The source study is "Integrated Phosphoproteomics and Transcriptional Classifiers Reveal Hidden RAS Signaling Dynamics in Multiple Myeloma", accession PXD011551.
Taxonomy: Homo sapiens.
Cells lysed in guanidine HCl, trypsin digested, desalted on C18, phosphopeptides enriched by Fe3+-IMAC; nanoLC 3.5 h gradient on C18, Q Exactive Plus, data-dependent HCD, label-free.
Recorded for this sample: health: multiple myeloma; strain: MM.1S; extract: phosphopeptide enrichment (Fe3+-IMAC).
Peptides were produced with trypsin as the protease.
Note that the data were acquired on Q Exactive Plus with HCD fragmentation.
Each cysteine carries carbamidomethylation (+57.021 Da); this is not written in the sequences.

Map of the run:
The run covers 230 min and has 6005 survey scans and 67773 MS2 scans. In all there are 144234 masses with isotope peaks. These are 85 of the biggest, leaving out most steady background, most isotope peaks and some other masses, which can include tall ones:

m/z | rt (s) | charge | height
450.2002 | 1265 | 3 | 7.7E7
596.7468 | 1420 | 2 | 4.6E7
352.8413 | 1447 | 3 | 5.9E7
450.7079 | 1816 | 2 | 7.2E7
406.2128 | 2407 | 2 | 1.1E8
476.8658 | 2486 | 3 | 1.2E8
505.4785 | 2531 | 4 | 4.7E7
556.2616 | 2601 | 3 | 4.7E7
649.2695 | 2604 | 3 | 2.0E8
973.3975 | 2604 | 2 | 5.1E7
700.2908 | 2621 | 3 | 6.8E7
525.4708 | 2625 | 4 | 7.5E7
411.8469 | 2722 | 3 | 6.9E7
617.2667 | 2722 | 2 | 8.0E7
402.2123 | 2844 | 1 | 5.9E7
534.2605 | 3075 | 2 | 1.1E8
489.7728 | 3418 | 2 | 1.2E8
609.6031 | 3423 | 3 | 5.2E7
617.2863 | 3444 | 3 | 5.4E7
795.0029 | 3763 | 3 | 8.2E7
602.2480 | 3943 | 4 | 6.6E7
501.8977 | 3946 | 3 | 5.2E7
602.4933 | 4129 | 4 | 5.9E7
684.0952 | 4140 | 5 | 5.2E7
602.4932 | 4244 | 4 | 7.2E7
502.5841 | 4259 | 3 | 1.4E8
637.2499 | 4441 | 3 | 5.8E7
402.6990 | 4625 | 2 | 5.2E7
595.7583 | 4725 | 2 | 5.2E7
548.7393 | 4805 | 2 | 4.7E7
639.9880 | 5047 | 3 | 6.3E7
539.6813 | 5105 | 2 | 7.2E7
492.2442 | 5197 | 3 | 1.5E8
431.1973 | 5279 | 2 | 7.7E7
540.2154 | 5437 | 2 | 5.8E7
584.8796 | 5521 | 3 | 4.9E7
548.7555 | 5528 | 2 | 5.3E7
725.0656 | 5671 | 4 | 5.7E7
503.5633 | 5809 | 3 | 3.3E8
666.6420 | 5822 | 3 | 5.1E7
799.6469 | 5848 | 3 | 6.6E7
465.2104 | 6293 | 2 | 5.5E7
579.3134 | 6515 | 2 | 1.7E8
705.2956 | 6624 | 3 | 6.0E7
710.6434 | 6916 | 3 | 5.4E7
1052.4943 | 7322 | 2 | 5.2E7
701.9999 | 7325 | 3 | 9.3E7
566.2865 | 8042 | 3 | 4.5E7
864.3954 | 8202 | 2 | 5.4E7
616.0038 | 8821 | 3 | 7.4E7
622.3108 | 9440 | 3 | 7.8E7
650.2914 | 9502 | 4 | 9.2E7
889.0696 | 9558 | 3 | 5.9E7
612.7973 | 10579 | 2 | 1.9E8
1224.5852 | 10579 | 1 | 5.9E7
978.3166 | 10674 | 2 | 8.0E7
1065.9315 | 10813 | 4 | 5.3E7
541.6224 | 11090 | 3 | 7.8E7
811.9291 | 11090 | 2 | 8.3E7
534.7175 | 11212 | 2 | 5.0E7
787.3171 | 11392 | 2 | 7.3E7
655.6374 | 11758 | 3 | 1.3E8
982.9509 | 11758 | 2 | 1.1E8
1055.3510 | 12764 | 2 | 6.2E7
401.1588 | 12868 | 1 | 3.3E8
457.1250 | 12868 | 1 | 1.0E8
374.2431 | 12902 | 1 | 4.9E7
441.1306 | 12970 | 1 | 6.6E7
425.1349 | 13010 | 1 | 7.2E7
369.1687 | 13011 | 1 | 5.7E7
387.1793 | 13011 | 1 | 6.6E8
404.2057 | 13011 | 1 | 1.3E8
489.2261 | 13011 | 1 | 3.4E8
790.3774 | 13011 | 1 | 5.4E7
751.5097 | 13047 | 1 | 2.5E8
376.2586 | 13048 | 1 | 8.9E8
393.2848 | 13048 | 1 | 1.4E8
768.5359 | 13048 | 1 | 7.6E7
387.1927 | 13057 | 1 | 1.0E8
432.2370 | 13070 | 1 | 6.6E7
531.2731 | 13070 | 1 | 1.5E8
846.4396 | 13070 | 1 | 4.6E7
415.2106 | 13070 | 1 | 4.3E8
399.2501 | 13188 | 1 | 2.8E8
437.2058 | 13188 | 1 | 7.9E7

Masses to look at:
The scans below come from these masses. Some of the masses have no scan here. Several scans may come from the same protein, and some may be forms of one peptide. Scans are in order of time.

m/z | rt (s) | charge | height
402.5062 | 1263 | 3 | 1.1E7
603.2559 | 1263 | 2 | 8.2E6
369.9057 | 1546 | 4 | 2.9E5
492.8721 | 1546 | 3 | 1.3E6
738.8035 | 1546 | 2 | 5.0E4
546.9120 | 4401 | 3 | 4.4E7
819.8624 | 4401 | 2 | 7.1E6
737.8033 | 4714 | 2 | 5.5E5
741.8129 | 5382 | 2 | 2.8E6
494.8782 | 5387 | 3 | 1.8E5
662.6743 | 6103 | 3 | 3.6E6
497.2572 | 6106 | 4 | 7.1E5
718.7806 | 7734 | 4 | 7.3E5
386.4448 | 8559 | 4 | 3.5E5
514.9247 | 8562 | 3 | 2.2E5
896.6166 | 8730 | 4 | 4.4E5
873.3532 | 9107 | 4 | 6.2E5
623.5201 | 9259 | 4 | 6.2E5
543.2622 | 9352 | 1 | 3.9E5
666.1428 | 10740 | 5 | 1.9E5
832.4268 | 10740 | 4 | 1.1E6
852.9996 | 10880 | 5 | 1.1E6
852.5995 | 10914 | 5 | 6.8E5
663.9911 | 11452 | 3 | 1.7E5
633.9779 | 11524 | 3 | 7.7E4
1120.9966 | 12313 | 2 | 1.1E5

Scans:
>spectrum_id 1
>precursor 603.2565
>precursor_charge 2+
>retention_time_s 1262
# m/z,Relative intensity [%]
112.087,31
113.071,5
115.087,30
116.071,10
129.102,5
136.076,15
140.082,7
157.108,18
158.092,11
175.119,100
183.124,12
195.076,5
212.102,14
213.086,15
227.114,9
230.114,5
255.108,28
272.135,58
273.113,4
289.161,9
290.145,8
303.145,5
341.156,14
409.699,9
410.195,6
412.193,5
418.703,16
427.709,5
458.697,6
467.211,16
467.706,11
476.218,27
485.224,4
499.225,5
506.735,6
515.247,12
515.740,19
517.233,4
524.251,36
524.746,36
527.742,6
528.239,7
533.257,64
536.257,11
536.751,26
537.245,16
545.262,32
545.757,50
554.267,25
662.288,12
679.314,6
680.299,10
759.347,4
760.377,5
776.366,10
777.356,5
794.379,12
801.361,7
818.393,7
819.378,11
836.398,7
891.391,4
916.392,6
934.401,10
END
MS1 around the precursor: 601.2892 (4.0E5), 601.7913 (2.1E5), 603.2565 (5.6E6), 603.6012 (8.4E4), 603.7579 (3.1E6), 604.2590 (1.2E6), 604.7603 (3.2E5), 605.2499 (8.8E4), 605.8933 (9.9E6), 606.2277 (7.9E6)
Possible sequences: {"RDS[Phospho]ASYRDR": "95%"}
Protein: Probable ATP-dependent RNA helicase DDX17 (DDX17, Q92841)
Annotation:
mz,ion
175.119,y1
290.145,y2
272.135,b2
157.108,y1-H2O
158.092,y1-NH3
679.314,y5-NH3
836.398,y7-H3PO4
418.703,y7-H3PO4 2+
476.218,y8-H3PO4 2+
255.108,b2-NH3
341.156,b3-H3PO4
412.193,b4-H3PO4
499.225,b5-H3PO4
662.288,b6-H3PO4
818.393,b7-H3PO4
409.699,b7-H3PO4 2+
467.211,b8-H3PO4 2+
554.267,prec-H3PO4 2+
112.087,R-NH3 immonium
136.076,Y immonium

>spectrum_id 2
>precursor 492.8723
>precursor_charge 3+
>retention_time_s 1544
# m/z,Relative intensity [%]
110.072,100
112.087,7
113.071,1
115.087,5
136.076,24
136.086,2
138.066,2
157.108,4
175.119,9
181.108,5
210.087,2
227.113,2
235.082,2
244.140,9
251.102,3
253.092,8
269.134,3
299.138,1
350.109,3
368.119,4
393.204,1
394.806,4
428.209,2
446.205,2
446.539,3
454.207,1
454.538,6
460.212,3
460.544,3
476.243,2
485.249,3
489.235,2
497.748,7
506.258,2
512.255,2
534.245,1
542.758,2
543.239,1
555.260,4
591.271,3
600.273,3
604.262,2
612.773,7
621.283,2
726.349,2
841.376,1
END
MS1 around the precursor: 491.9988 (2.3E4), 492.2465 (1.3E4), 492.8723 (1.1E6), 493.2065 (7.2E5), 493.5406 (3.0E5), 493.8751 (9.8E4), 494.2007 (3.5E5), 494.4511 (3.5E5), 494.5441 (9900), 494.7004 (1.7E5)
Possible sequences: {"HDDYYRERS[Phospho]R": "90%"}
Protein: Cleavage and polyadenylation specificity factor subunit 6 (CPSF6, Q16630)
Annotation:
mz,ion
175.119,y1
612.773,y8 2+
253.092,b2
368.119,b3
157.108,y1-H2O
244.140,y2-H3PO4
506.258,y7-H3PO4 2+
621.283,y9-H3PO4 2+
235.082,b2-H2O
350.109,b3-H2O
460.212,prec-H3PO4 3+
110.072,H immonium
112.087,R-NH3 immonium
136.076,Y immonium
460.544,prec-H3PO4 3+ isotope

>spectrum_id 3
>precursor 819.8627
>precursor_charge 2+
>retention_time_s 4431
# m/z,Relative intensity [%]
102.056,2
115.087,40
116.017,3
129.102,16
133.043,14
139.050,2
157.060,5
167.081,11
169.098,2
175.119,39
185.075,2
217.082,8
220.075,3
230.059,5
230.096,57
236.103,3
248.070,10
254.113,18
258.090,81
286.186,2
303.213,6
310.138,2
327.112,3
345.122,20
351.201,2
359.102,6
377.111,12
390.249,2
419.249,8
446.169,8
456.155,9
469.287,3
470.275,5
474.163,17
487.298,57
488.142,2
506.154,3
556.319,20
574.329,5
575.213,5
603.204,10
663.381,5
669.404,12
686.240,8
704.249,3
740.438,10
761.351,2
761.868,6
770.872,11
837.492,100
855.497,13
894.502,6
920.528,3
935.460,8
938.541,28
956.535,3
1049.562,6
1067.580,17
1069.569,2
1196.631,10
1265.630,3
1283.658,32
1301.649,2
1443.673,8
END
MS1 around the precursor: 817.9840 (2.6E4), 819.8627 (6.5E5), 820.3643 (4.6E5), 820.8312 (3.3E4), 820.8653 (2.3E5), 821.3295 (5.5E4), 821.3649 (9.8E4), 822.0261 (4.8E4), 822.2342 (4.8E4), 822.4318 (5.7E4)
Possible sequences: {"PCSEETPAIS[Phospho]PSKR": "99%"}
Protein: Isoform 2 of Deoxyuridine 5'-triphosphate nucleotidohydrolase, mitochondrial (DUT, P33316-2)
Annotation:
mz,ion
175.119,y1
303.213,y2
390.249,y3
487.298,y4
935.460,y8
258.090,b2
345.122,b3
474.163,b4
603.204,b5
704.249,b6
286.186,y2-NH3
469.287,y4-H2O
470.275,y4-NH3
556.319,y5-H3PO4
669.404,y6-H3PO4
740.438,y7-H3PO4
837.492,y8-H3PO4
419.249,y8-H3PO4 2+
938.541,y9-H3PO4
1067.580,y10-H3PO4
1196.631,y11-H3PO4
1283.658,y12-H3PO4
1443.673,y13-H3PO4
327.112,b3-H2O
456.155,b4-H2O
686.240,b6-H2O
230.096,a2
446.169,a4
575.213,a5
770.872,prec-H3PO4 2+
169.098,int. PA
217.082,int. SE
220.075,int. CS-CO
230.059,int. CS-H2O
248.070,int. CS
359.102,int. CSE-H2O
377.111,int. CSE
506.154,int. CSEE
102.056,E immonium
133.043,C(cam) immonium

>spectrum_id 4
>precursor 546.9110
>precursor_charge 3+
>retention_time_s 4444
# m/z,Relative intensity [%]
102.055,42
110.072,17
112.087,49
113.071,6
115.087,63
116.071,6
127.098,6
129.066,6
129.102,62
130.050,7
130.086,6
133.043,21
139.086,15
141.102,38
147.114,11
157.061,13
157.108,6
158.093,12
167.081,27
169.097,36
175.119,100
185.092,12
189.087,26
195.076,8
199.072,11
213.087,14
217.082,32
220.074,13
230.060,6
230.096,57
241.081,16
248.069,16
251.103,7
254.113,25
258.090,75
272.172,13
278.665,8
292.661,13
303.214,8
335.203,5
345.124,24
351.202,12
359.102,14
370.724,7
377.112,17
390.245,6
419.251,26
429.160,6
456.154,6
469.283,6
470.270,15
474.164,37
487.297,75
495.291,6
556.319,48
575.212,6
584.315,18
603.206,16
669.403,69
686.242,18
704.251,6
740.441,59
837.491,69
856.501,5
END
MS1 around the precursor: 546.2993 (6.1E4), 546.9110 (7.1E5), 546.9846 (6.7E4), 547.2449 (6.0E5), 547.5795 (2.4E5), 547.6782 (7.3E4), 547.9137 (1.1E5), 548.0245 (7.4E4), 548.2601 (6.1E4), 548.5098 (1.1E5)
Same neutral mass as scan 3, at another charge and at about the same time. Shared peaks include scan 3's b3, b4, b5, b6, y1, y2, y3 and y4.
Possible sequences: {"PCSEETPAIS[Phospho]PSKR": "99%"}
Protein: Isoform 2 of Deoxyuridine 5'-triphosphate nucleotidohydrolase, mitochondrial (DUT, P33316-2)
Annotation:
mz,ion
175.119,y1
303.214,y2
390.245,y3
487.297,y4
258.090,b2
345.124,b3
474.164,b4
603.206,b5
704.251,b6
157.108,y1-H2O
158.093,y1-NH3
469.283,y4-H2O
470.270,y4-NH3
556.319,y5-H3PO4
278.665,y5-H3PO4 2+
669.403,y6-H3PO4
335.203,y6-H3PO4 2+
740.441,y7-H3PO4
370.724,y7-H3PO4 2+
837.491,y8-H3PO4
419.251,y8-H3PO4 2+
456.154,b4-H2O
686.242,b6-H2O
230.096,a2
575.212,a5
141.102,int. PA-CO
167.081,int. PS-H2O
169.097,int. PA
185.092,int. PS
189.087,int. SE-CO
199.072,int. SE-H2O
217.082,int. SE
220.074,int. CS-CO
230.060,int. CS-H2O
248.069,int. CS
359.102,int. CSE-H2O
377.112,int. CSE
102.055,E immonium
112.087,R-NH3 immonium
133.043,C(cam) immonium

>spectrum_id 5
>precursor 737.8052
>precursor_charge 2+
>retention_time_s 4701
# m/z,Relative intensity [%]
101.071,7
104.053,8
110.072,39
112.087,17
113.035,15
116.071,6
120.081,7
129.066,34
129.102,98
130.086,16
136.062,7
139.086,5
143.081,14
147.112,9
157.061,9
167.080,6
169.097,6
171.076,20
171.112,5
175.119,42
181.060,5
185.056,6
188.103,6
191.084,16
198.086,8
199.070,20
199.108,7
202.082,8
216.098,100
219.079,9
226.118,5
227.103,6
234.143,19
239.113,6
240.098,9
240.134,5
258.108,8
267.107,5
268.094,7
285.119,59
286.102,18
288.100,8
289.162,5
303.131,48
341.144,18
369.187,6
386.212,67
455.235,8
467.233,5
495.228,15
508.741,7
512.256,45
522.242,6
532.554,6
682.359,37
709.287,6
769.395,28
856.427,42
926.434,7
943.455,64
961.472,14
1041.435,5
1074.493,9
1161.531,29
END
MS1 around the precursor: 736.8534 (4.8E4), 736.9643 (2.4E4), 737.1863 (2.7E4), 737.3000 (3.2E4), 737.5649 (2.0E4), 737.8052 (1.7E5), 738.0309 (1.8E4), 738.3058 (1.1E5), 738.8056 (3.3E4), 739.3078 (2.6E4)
Possible sequences: {"TNSMSSSGLGS[Phospho]PNR": "99%"}
Protein: CCR4-NOT transcription complex subunit 2 (CNOT2, Q9NZN8)
Annotation:
mz,ion
175.119,y1
289.162,y2
386.212,y3
1041.435,y10
216.098,b2
303.131,b3
369.187,y3-NH3
455.235,y4-H3PO4
512.256,y5-H3PO4
682.359,y7-H3PO4
769.395,y8-H3PO4
856.427,y9-H3PO4
943.455,y10-H3PO4
1074.493,y11-H3PO4
1161.531,y12-H3PO4
198.086,b2-H2O
199.070,b2-NH3
285.119,b3-H2O
286.102,b3-NH3
188.103,a2
171.112,int. GL
191.084,int. SM-CO
202.082,int. NS
219.079,int. SM
104.053,M immonium
112.087,R-NH3 immonium

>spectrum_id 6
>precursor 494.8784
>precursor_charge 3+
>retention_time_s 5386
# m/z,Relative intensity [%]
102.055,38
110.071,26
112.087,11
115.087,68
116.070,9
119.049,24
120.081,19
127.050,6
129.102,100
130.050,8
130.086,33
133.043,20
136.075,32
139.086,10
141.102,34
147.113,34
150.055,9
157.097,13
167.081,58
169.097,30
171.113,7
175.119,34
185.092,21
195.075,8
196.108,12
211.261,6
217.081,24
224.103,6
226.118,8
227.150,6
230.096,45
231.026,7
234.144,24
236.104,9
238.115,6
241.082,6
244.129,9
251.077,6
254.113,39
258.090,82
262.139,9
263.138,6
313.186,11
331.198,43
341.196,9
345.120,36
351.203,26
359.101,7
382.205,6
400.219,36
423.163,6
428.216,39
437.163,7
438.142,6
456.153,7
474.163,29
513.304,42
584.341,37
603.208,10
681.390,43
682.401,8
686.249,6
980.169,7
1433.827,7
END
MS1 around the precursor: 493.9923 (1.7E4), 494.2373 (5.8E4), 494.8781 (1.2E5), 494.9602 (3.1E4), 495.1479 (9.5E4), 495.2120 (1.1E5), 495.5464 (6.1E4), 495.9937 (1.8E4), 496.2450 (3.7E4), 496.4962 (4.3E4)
Relative to scan 3, this peptide measures about 156.10 Da lighter. Recurring here: scan 3's b2, b3, b4 and b5. Moved by the same mass: that scan's y2 to 147.113 (y1 here), y3 to 234.144 (y2 here), y4 to 331.198 (y3 here).
Possible sequences: {"PCSEETPAIS[Phospho]PSK": "99%"}
Protein: Isoform 2 of Deoxyuridine 5'-triphosphate nucleotidohydrolase, mitochondrial (DUT, P33316-2)
Annotation:
mz,ion
147.113,y1
234.144,y2
331.198,y3
258.090,b2
345.120,b3
474.163,b4
603.208,b5
129.102,y1-H2O
130.086,y1-NH3
313.186,y3-H2O
157.097,y3-H2O 2+
400.219,y4-H3PO4
513.304,y5-H3PO4
584.341,y6-H3PO4
681.390,y7-H3PO4
341.196,y7-H3PO4 2+
456.153,b4-H2O
686.249,b6-H2O
230.096,a2
102.055,E immonium
133.043,C(cam) immonium

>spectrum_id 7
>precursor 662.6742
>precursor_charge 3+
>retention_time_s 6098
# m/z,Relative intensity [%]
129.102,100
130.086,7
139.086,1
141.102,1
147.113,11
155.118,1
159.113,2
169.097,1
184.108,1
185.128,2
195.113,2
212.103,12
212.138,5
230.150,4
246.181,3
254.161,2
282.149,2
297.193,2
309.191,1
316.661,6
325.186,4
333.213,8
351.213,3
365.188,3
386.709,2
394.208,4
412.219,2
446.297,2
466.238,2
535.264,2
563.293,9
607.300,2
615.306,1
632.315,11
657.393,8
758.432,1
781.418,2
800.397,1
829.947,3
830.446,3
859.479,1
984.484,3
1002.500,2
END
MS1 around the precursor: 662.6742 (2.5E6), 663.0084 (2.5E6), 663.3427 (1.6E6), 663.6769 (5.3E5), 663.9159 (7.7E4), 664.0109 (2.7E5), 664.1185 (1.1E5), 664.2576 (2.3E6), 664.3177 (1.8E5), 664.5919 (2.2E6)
Possible sequences: {"TKPPRPDS[Phospho]PATTPNISVK": "95%"}
Protein: ETS-related transcription factor Elf-1 (ELF1, P32519)
Annotation:
mz,ion
147.113,y1
246.181,y2
333.213,y3
446.297,y4
657.393,y6
859.479,y8
230.150,b2
129.102,y1-H2O
130.086,y1-NH3
781.418,y15-H3PO4 2+
829.947,y16-H3PO4 2+
212.138,b2-H2O
309.191,b3-H2O
325.186,int. PNI
351.213,int. PPR
412.219,int. PNIS
466.238,int. PRPD
563.293,int. PPRPD
830.446,y16-H3PO4 2+ isotope

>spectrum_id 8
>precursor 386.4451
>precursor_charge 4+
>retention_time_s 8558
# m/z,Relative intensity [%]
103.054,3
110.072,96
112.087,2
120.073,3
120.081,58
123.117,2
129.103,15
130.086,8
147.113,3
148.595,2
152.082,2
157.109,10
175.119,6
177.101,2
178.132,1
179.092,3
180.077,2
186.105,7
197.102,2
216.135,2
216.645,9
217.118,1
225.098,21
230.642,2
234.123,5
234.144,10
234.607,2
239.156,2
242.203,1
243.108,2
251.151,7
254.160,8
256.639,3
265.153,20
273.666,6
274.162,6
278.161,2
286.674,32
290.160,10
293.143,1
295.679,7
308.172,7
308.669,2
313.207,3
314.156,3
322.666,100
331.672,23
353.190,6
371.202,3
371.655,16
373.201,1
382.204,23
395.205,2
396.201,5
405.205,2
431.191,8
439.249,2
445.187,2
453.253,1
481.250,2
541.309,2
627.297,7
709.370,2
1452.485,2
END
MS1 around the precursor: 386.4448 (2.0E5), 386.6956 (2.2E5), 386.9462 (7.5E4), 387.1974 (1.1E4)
Possible sequences: {"RRFS[Phospho]DFLGLHSK": "99%"}
Protein: Sorting nexin-2 (SNX2, O60749)
Annotation:
mz,ion
147.113,y1
234.144,y2
371.202,y3
186.105,y3 2+
541.309,y5
313.207,b2
157.109,b2 2+
230.642,b3 2+
371.655,b5 2+
445.187,b6 2+
129.103,y1-H2O
130.086,y1-NH3
216.135,y2-H2O
217.118,y2-NH3
353.190,y3-H2O
177.101,y3-H2O 2+
148.595,b2-NH3 2+
265.153,b4-H3PO4 2+
322.666,b5-H3PO4 2+
396.201,b6-H3PO4 2+
481.250,b8-H3PO4 2+
197.102,int. HS-CO
225.098,int. HS
251.151,int. LH
308.172,int. GLH
395.205,int. GLHS
110.072,H immonium
112.087,R-NH3 immonium
120.081,F immonium

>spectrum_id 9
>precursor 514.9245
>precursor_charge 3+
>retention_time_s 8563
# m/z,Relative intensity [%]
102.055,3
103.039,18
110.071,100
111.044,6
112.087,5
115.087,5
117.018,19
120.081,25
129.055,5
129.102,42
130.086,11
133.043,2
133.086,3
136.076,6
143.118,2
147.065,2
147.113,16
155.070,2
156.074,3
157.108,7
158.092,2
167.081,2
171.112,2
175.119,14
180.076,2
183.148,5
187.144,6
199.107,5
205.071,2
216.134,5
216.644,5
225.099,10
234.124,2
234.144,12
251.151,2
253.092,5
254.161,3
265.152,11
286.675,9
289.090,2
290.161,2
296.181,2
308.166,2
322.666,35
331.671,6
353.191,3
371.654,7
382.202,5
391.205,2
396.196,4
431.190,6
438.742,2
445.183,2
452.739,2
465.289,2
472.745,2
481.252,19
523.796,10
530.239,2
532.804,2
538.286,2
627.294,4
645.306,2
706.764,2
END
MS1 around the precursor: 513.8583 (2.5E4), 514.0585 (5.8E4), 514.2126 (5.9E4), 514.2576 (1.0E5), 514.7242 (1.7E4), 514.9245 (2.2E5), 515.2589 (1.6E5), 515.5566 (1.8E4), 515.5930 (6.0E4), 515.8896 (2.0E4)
The same neutral mass as scan 8, at another charge and at about the same time. Shared peaks include scan 8's b2 2+, b5 2+, b6 2+, y1 and y2.
Possible sequences: {"RRFS[Phospho]DFLGLHSK": "99%"}
Protein: Sorting nexin-2 (SNX2, O60749)
Annotation:
mz,ion
147.113,y1
234.144,y2
157.108,b2 2+
371.654,b5 2+
445.183,b6 2+
530.239,b8 2+
129.102,y1-H2O
130.086,y1-NH3
216.134,y2-H2O
353.191,y3-H2O
296.181,b2-NH3
265.152,b4-H3PO4 2+
322.666,b5-H3PO4 2+
396.196,b6-H3PO4 2+
452.739,b7-H3PO4 2+
481.252,b8-H3PO4 2+
143.118,int. LG-CO
171.112,int. LG
225.099,int. HS
251.151,int. LH
110.071,H immonium
112.087,R-NH3 immonium
120.081,F immonium

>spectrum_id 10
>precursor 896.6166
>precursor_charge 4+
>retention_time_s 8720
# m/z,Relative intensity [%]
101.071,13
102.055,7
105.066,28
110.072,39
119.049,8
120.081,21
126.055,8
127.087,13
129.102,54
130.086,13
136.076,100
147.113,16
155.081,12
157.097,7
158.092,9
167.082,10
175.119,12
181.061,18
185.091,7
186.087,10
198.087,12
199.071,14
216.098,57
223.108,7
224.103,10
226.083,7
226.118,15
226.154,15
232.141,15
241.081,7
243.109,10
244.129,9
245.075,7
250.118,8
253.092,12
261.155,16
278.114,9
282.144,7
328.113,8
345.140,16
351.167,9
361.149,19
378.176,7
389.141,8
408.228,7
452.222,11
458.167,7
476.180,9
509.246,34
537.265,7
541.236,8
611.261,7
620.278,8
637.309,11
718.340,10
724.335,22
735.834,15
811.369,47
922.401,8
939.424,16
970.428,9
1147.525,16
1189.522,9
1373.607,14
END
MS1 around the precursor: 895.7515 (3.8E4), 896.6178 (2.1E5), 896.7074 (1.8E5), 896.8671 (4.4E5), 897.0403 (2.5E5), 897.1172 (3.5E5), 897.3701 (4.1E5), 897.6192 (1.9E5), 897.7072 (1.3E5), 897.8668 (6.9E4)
Possible sequences: {"QGGYSQSNYNS[Phospho]PGSGQNYSGPPSSYQSSQGGYGR": "45%", "QGGYSQS[Phospho]NYNSPGSGQNYSGPPSSYQSSQGGYGR": "20%", "QGGYSQSNY[Phospho]NSPGSGQNYSGPPSSYQSSQGGYGR": "10%", "QGGYSQSNYNSPGSGQNY[Phospho]SGPPSSYQSSQGGYGR": "5%"}
Protein: Interleukin enhancer-binding factor 3 (ILF3, Q12906), if the peptide is right
Annotation (best match):
mz,ion
175.119,y1
232.141,y2
452.222,y4
509.246,y5
637.309,y6
724.335,y7
811.369,y8
939.424,y9
1189.522,y11
1373.607,y13
735.834,y14 2+
186.087,b2
243.109,b3
378.176,y3-NH3
620.278,y6-NH3
922.401,y9-NH3
226.083,b3-NH3
389.141,b4-NH3
476.180,b5-NH3
101.071,a1
158.092,a2
127.087,int. PG-CO
155.081,int. PG
157.097,int. PS-CO
167.082,int. PS-H2O
185.091,int. PS
198.087,int. SQ-H2O
216.098,int. SQ
250.118,int. NY-CO
278.114,int. NY
282.144,int. PPS
541.236,int. PGSGQN
136.076,Y immonium

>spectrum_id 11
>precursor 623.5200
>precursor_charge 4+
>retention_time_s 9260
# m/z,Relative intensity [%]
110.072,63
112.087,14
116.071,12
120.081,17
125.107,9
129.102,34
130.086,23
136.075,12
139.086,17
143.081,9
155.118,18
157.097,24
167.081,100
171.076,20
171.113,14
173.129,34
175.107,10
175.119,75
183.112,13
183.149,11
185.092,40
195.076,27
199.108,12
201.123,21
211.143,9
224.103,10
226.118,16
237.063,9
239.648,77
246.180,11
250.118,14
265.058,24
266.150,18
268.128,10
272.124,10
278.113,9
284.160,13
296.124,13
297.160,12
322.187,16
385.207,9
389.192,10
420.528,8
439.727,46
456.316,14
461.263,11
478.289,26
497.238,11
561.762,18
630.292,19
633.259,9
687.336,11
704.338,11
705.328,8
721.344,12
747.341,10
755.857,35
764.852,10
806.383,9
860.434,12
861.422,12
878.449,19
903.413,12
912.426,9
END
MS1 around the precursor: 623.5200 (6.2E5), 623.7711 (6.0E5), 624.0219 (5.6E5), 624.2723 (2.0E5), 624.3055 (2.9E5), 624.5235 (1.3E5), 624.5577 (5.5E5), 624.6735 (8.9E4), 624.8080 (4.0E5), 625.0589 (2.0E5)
Possible sequences: {"LSTTPS[Phospho]PTSS[Phospho]LHEDGVEDFRR": "50%", "LSTT[Phospho]PSPTSS[Phospho]LHEDGVEDFRR": "15%", "LST[Phospho]TPSPTSS[Phospho]LHEDGVEDFRR": "10%", "LSTTPS[Phospho]PTS[Phospho]SLHEDGVEDFRR": "5%"}
Protein: TOX high mobility group box family member 4 (TOX4, O94842), if the peptide is right
Annotation (best match):
mz,ion
175.119,y1
478.289,y3
239.648,y3 2+
297.160,y4 2+
878.449,y7
439.727,y7 2+
497.238,y8 2+
561.762,y9 2+
630.292,y10 2+
420.528,y10 3+
201.123,b2
461.263,y3-NH3
704.338,y5-H2O
705.328,y5-NH3
860.434,y7-H2O
861.422,y7-NH3
721.344,y12-H3PO4 2+
764.852,y13-H3PO4 2+
183.112,b2-H2O
284.160,b3-H2O
385.207,b4-H2O
173.129,a2
129.102,int. GV-CO
157.097,int. GV
171.113,int. TP-CO
199.108,int. TP
237.063,int. PS[Phospho]-CO
265.058,int. PS[Phospho]
272.124,int. DGV
110.072,H immonium
112.087,R-NH3 immonium
120.081,F immonium

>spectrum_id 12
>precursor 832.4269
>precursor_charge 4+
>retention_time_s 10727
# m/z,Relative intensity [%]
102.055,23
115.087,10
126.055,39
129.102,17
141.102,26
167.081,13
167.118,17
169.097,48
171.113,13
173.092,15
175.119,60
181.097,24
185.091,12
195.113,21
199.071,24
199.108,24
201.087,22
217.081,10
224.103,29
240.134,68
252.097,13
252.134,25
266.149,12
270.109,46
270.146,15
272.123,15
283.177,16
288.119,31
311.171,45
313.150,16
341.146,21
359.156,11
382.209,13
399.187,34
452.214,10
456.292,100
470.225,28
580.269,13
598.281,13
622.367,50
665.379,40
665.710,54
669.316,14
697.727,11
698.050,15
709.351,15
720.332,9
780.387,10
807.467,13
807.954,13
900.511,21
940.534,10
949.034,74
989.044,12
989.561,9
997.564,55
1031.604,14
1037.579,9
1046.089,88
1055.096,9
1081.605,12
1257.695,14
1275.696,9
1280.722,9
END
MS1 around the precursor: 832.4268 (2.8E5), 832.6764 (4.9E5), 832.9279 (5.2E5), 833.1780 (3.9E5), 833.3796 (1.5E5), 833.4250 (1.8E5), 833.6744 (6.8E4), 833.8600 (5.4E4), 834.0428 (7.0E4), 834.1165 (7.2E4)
Possible sequences: {"ESAAPAAAPTAEAPPPSVVTRPEPQALPS[Phospho]PAIR": "99%"}
Protein: Probable ATP-dependent RNA helicase DDX17 (DDX17, Q92841)
Annotation:
mz,ion
175.119,y1
456.292,y4
720.332,y6
217.081,b2
288.119,b3
359.156,b4
598.281,b7
669.316,b8
622.367,y6-H3PO4
1031.604,y10-H3PO4
1257.695,y12-H3PO4
807.467,y15-H3PO4 2+
900.511,y17-H3PO4 2+
949.034,y18-H3PO4 2+
997.564,y19-H3PO4 2+
1046.089,y20-H3PO4 2+
1081.605,y21-H3PO4 2+
199.071,b2-H2O
270.109,b3-H2O
341.146,b4-H2O
580.269,b7-H2O
102.055,a1
141.102,int. AP-CO
167.081,int. PS-H2O
167.118,int. PP-CO
169.097,int. AP
171.113,int. PT-CO
173.092,int. TA
181.097,int. PT-H2O
185.091,int. PS
195.113,int. PP
199.108,int. PT
201.087,int. AE
240.134,int. AAP
252.134,int. APT-H2O
266.149,int. APP
270.146,int. APT
272.123,int. AEA
311.171,int. AAPA
399.187,int. PTAE
452.214,int. PEPQ
470.225,int. PTAEA

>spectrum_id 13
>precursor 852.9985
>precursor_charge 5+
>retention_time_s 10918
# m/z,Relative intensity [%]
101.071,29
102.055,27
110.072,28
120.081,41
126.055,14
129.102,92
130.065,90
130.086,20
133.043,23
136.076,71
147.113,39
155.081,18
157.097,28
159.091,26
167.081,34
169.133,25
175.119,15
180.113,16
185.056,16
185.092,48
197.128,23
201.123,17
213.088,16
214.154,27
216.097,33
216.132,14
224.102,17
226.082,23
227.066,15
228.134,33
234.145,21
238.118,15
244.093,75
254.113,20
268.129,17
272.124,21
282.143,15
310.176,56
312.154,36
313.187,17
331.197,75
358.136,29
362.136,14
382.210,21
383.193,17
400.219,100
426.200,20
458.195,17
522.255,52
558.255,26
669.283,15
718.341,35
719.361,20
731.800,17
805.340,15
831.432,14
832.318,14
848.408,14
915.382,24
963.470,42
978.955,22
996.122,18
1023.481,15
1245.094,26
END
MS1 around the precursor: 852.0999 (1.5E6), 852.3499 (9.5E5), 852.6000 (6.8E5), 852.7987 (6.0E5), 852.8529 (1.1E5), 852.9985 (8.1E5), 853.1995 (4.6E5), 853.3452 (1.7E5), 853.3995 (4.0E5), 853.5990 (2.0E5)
Possible sequences: {"NENPVDYTVQIPPSTTYAITPMKRPMEEDGEEKS[Phospho]PSK selected as M+2": "85%"}
Protein: Interleukin enhancer-binding factor 3 (ILF3, Q12906)
Annotation:
mz,ion
147.113,y1
234.145,y2
331.197,y3
996.122,y26 3+
244.093,b2
358.136,b3
669.283,b6
129.102,y1-H2O
130.086,y1-NH3
216.132,y2-H2O
313.187,y3-H2O
157.097,y3-H2O 2+
400.219,y4-H3PO4
978.955,y17-H3PO4 2+
226.082,b2-H2O
227.066,b2-NH3
915.382,b8-H2O
216.097,a2
282.143,int. PPS
312.154,int. PVD
383.193,int. PPST
426.200,int. NPVD
101.071,Q immonium
102.055,E immonium
136.076,Y immonium

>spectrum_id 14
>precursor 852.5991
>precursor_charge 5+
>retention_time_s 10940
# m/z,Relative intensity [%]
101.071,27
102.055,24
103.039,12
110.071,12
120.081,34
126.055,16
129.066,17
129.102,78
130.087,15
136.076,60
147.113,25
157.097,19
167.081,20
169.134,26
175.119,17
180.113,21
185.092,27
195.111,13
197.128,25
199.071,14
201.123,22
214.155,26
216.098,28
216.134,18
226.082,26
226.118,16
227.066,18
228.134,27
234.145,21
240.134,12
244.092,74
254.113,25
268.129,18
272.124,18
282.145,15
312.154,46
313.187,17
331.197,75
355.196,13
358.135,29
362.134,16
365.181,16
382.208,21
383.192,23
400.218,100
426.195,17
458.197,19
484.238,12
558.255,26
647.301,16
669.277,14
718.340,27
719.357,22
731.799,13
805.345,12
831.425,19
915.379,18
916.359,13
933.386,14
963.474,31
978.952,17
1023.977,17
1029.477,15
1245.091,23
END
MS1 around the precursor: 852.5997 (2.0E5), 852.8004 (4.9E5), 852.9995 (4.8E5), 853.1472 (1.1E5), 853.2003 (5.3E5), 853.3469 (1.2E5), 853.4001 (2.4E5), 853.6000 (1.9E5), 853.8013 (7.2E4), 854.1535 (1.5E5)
Possible sequences: {"NENPVDYTVQIPPSTTYAITPMKRPMEEDGEEKS[Phospho]PSK": "90%"}
Protein: Interleukin enhancer-binding factor 3 (ILF3, Q12906)
Annotation:
mz,ion
147.113,y1
234.145,y2
331.197,y3
244.092,b2
358.135,b3
669.277,b6
933.386,b8
129.102,y1-H2O
130.087,y1-NH3
216.134,y2-H2O
313.187,y3-H2O
157.097,y3-H2O 2+
400.218,y4-H3PO4
978.952,y17-H3PO4 2+
1029.477,y18-H3PO4 2+
226.082,b2-H2O
227.066,b2-NH3
915.379,b8-H2O
916.359,b8-NH3
216.098,a2
282.145,int. PPS
312.154,int. PVD
383.192,int. PPST
426.195,int. NPVD
484.238,int. PPSTT
647.301,int. PPSTTY
101.071,Q immonium
102.055,E immonium
136.076,Y immonium

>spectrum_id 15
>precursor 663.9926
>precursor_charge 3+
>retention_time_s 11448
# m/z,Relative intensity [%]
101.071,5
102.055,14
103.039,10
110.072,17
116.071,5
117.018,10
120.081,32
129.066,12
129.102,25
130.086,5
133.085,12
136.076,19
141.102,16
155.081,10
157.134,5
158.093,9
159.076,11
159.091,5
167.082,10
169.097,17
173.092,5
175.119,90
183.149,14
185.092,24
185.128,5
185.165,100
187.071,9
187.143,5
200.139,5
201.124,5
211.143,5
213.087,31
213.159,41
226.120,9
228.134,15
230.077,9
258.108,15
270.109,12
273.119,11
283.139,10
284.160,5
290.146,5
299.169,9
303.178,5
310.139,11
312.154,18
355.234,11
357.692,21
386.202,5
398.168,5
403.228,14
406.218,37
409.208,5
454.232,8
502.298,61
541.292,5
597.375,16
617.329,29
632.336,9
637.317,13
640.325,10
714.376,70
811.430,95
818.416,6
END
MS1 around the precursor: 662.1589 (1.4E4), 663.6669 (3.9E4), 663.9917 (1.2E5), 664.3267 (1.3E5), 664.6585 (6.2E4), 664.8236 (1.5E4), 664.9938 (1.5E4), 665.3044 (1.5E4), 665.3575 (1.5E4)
Possible sequences: {"VLAGETLS[Phospho]VNDPPDVLDR": "75%", "VLAGET[Phospho]LSVNDPPDVLDR": "15%"}
Protein: Interleukin enhancer-binding factor 3 (ILF3, Q12906)
Annotation (best match):
mz,ion
175.119,y1
290.146,y2
403.228,y3
502.298,y4
617.329,y5
714.376,y6
357.692,y6 2+
811.430,y7
406.218,y7 2+
213.159,b2
158.093,y1-NH3
273.119,y2-NH3
386.202,y3-NH3
185.165,a2
101.071,int. AG-CO
129.066,int. AG
157.134,int. LA-CO
159.076,int. GE-CO
185.092,int. DP-CO
185.128,int. LA
187.071,int. GE
213.087,int. DP
230.077,int. ND
258.108,int. AGE
310.139,int. DPP
312.154,int. PDV
409.208,int. PPDV
637.317,int. PPDVLD
102.055,E immonium

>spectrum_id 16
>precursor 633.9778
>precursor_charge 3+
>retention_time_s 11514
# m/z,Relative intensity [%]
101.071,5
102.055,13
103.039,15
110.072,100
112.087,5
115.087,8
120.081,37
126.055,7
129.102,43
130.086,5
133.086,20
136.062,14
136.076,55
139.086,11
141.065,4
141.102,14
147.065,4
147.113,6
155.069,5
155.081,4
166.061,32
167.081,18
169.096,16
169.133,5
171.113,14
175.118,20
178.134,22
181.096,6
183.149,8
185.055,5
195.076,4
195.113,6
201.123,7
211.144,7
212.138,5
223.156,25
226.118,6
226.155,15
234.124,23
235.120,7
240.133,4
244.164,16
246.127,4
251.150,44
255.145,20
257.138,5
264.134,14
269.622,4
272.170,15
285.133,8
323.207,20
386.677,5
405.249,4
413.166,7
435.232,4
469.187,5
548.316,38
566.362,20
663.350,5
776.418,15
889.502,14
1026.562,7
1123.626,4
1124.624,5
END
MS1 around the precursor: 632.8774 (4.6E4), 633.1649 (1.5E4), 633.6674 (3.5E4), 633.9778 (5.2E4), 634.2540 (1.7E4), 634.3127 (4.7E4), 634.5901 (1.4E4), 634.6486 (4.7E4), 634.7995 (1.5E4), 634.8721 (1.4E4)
Possible sequences: {"LHFDS[Phospho]PPHLLDIYPR": "99%"}
Protein: POC1 centriolar protein homolog B (POC1B, Q8TC44)
Annotation:
mz,ion
175.118,y1
272.170,y2
435.232,y3
548.316,y4
663.350,y5
776.418,y6
889.502,y7
1026.562,y8
1123.626,y9
251.150,b2
255.145,y2-NH3
223.156,a2
195.113,int. PP
235.120,int. PH
257.138,int. HF-CO
285.133,int. HF
110.072,H immonium
112.087,R-NH3 immonium
120.081,F immonium
136.076,Y immonium
1124.624,y9 isotope

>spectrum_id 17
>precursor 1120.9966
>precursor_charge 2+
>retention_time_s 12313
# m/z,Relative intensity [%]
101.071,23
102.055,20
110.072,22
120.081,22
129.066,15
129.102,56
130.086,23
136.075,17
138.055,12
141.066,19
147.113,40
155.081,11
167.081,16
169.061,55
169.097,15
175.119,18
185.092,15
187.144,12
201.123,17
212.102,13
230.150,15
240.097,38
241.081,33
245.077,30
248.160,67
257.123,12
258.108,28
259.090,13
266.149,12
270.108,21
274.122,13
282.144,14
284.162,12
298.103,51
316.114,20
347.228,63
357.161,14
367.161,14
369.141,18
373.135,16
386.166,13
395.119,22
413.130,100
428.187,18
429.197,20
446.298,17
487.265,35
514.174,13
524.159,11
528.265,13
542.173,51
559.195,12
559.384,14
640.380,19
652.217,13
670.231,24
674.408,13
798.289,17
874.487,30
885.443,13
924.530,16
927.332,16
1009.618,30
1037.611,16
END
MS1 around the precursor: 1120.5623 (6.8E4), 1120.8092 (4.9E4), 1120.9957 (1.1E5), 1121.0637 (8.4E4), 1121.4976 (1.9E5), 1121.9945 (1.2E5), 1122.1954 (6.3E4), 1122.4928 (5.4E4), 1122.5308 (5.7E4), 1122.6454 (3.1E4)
Possible sequences: {"[Acetyl]-S[Phospho]GEDEQQEQTIAEDLVVTK": "99%"}
Protein: Proliferation-associated protein 2G4 (PA2G4, Q9UQ80)
Annotation:
mz,ion
147.113,y1
248.160,y2
347.228,y3
446.298,y4
559.384,y5
674.408,y6
874.487,y8
129.102,y1-H2O
130.086,y1-NH3
230.150,y2-H2O
169.061,b2-H3PO4
298.103,b3-H3PO4
413.130,b4-H3PO4
542.173,b5-H3PO4
670.231,b6-H3PO4
798.289,b7-H3PO4
927.332,b8-H3PO4
201.123,int. VT
240.097,int. EQ-H2O
245.077,int. ED
257.123,int. QQ
258.108,int. EQ
316.114,int. AED
373.135,int. DEQ
386.166,int. EQQ
429.197,int. IAED
101.071,Q immonium
102.055,E immonium

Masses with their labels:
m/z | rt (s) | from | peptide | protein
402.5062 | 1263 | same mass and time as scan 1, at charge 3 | RDS[Phospho]ASYRDR | DDX17
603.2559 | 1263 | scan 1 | RDS[Phospho]ASYRDR | DDX17
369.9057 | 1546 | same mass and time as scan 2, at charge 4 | HDDYYRERS[Phospho]R | CPSF6
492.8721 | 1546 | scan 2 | HDDYYRERS[Phospho]R | CPSF6
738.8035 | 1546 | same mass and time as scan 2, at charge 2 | HDDYYRERS[Phospho]R | CPSF6
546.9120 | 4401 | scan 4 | PCSEETPAIS[Phospho]PSKR | DUT
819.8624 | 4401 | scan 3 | PCSEETPAIS[Phospho]PSKR | DUT
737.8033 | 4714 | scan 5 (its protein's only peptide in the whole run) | TNSMSSSGLGS[Phospho]PNR | CNOT2 (rests on one peptide)
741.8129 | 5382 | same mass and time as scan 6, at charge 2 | PCSEETPAIS[Phospho]PSK | DUT
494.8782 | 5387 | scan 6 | PCSEETPAIS[Phospho]PSK | DUT
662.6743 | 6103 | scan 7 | TKPPRPDS[Phospho]PATTPNISVK | ELF1
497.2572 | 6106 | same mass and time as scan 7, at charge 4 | TKPPRPDS[Phospho]PATTPNISVK | ELF1
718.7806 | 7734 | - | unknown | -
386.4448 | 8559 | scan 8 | RRFS[Phospho]DFLGLHSK | SNX2
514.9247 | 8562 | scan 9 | RRFS[Phospho]DFLGLHSK | SNX2
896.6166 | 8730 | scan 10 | QGGYSQSNYNS[Phospho]PGSGQNYSGPPSSYQSSQGGYGR (only a guess) | ILF3, if the peptide is right
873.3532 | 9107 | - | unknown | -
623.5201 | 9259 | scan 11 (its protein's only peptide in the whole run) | LSTTPS[Phospho]PTSS[Phospho]LHEDGVEDFRR (only a guess) | TOX4, if the peptide is right (rests on one peptide)
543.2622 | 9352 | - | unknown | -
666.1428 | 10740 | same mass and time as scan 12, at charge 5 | ESAAPAAAPTAEAPPPSVVTRPEPQALPS[Phospho]PAIR | DDX17
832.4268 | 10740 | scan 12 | ESAAPAAAPTAEAPPPSVVTRPEPQALPS[Phospho]PAIR | DDX17
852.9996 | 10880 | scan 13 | NENPVDYTVQIPPSTTYAITPMKRPMEEDGEEKS[Phospho]PSK selected as M+2 | ILF3
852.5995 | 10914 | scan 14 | NENPVDYTVQIPPSTTYAITPMKRPMEEDGEEKS[Phospho]PSK | ILF3
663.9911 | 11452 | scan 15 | VLAGETLS[Phospho]VNDPPDVLDR (site uncertain) | ILF3
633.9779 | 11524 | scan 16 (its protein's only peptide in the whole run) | LHFDS[Phospho]PPHLLDIYPR | POC1B (rests on one peptide)
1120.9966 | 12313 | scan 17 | [Acetyl]-S[Phospho]GEDEQQEQTIAEDLVVTK | PA2G4

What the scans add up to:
- Scans 1 and 12: 2 peptides of Probable ATP-dependent RNA helicase DDX17 (DDX17, Q92841). These scans cover residues 36-68 and 597-605 of its 729 residues.
- Scans 3, 4 and 6: 2 peptides of Isoform 2 of Deoxyuridine 5'-triphosphate nucleotidohydrolase, mitochondrial (DUT, P33316-2). These scans cover residues 2-15 of its 164 residues.
- Scans 13, 14 and 15: 2 peptides of Interleukin enhancer-binding factor 3 (ILF3, Q12906). These scans cover residues 183-200 and 349-385 of its 894 residues. Scan 10 may belong here too.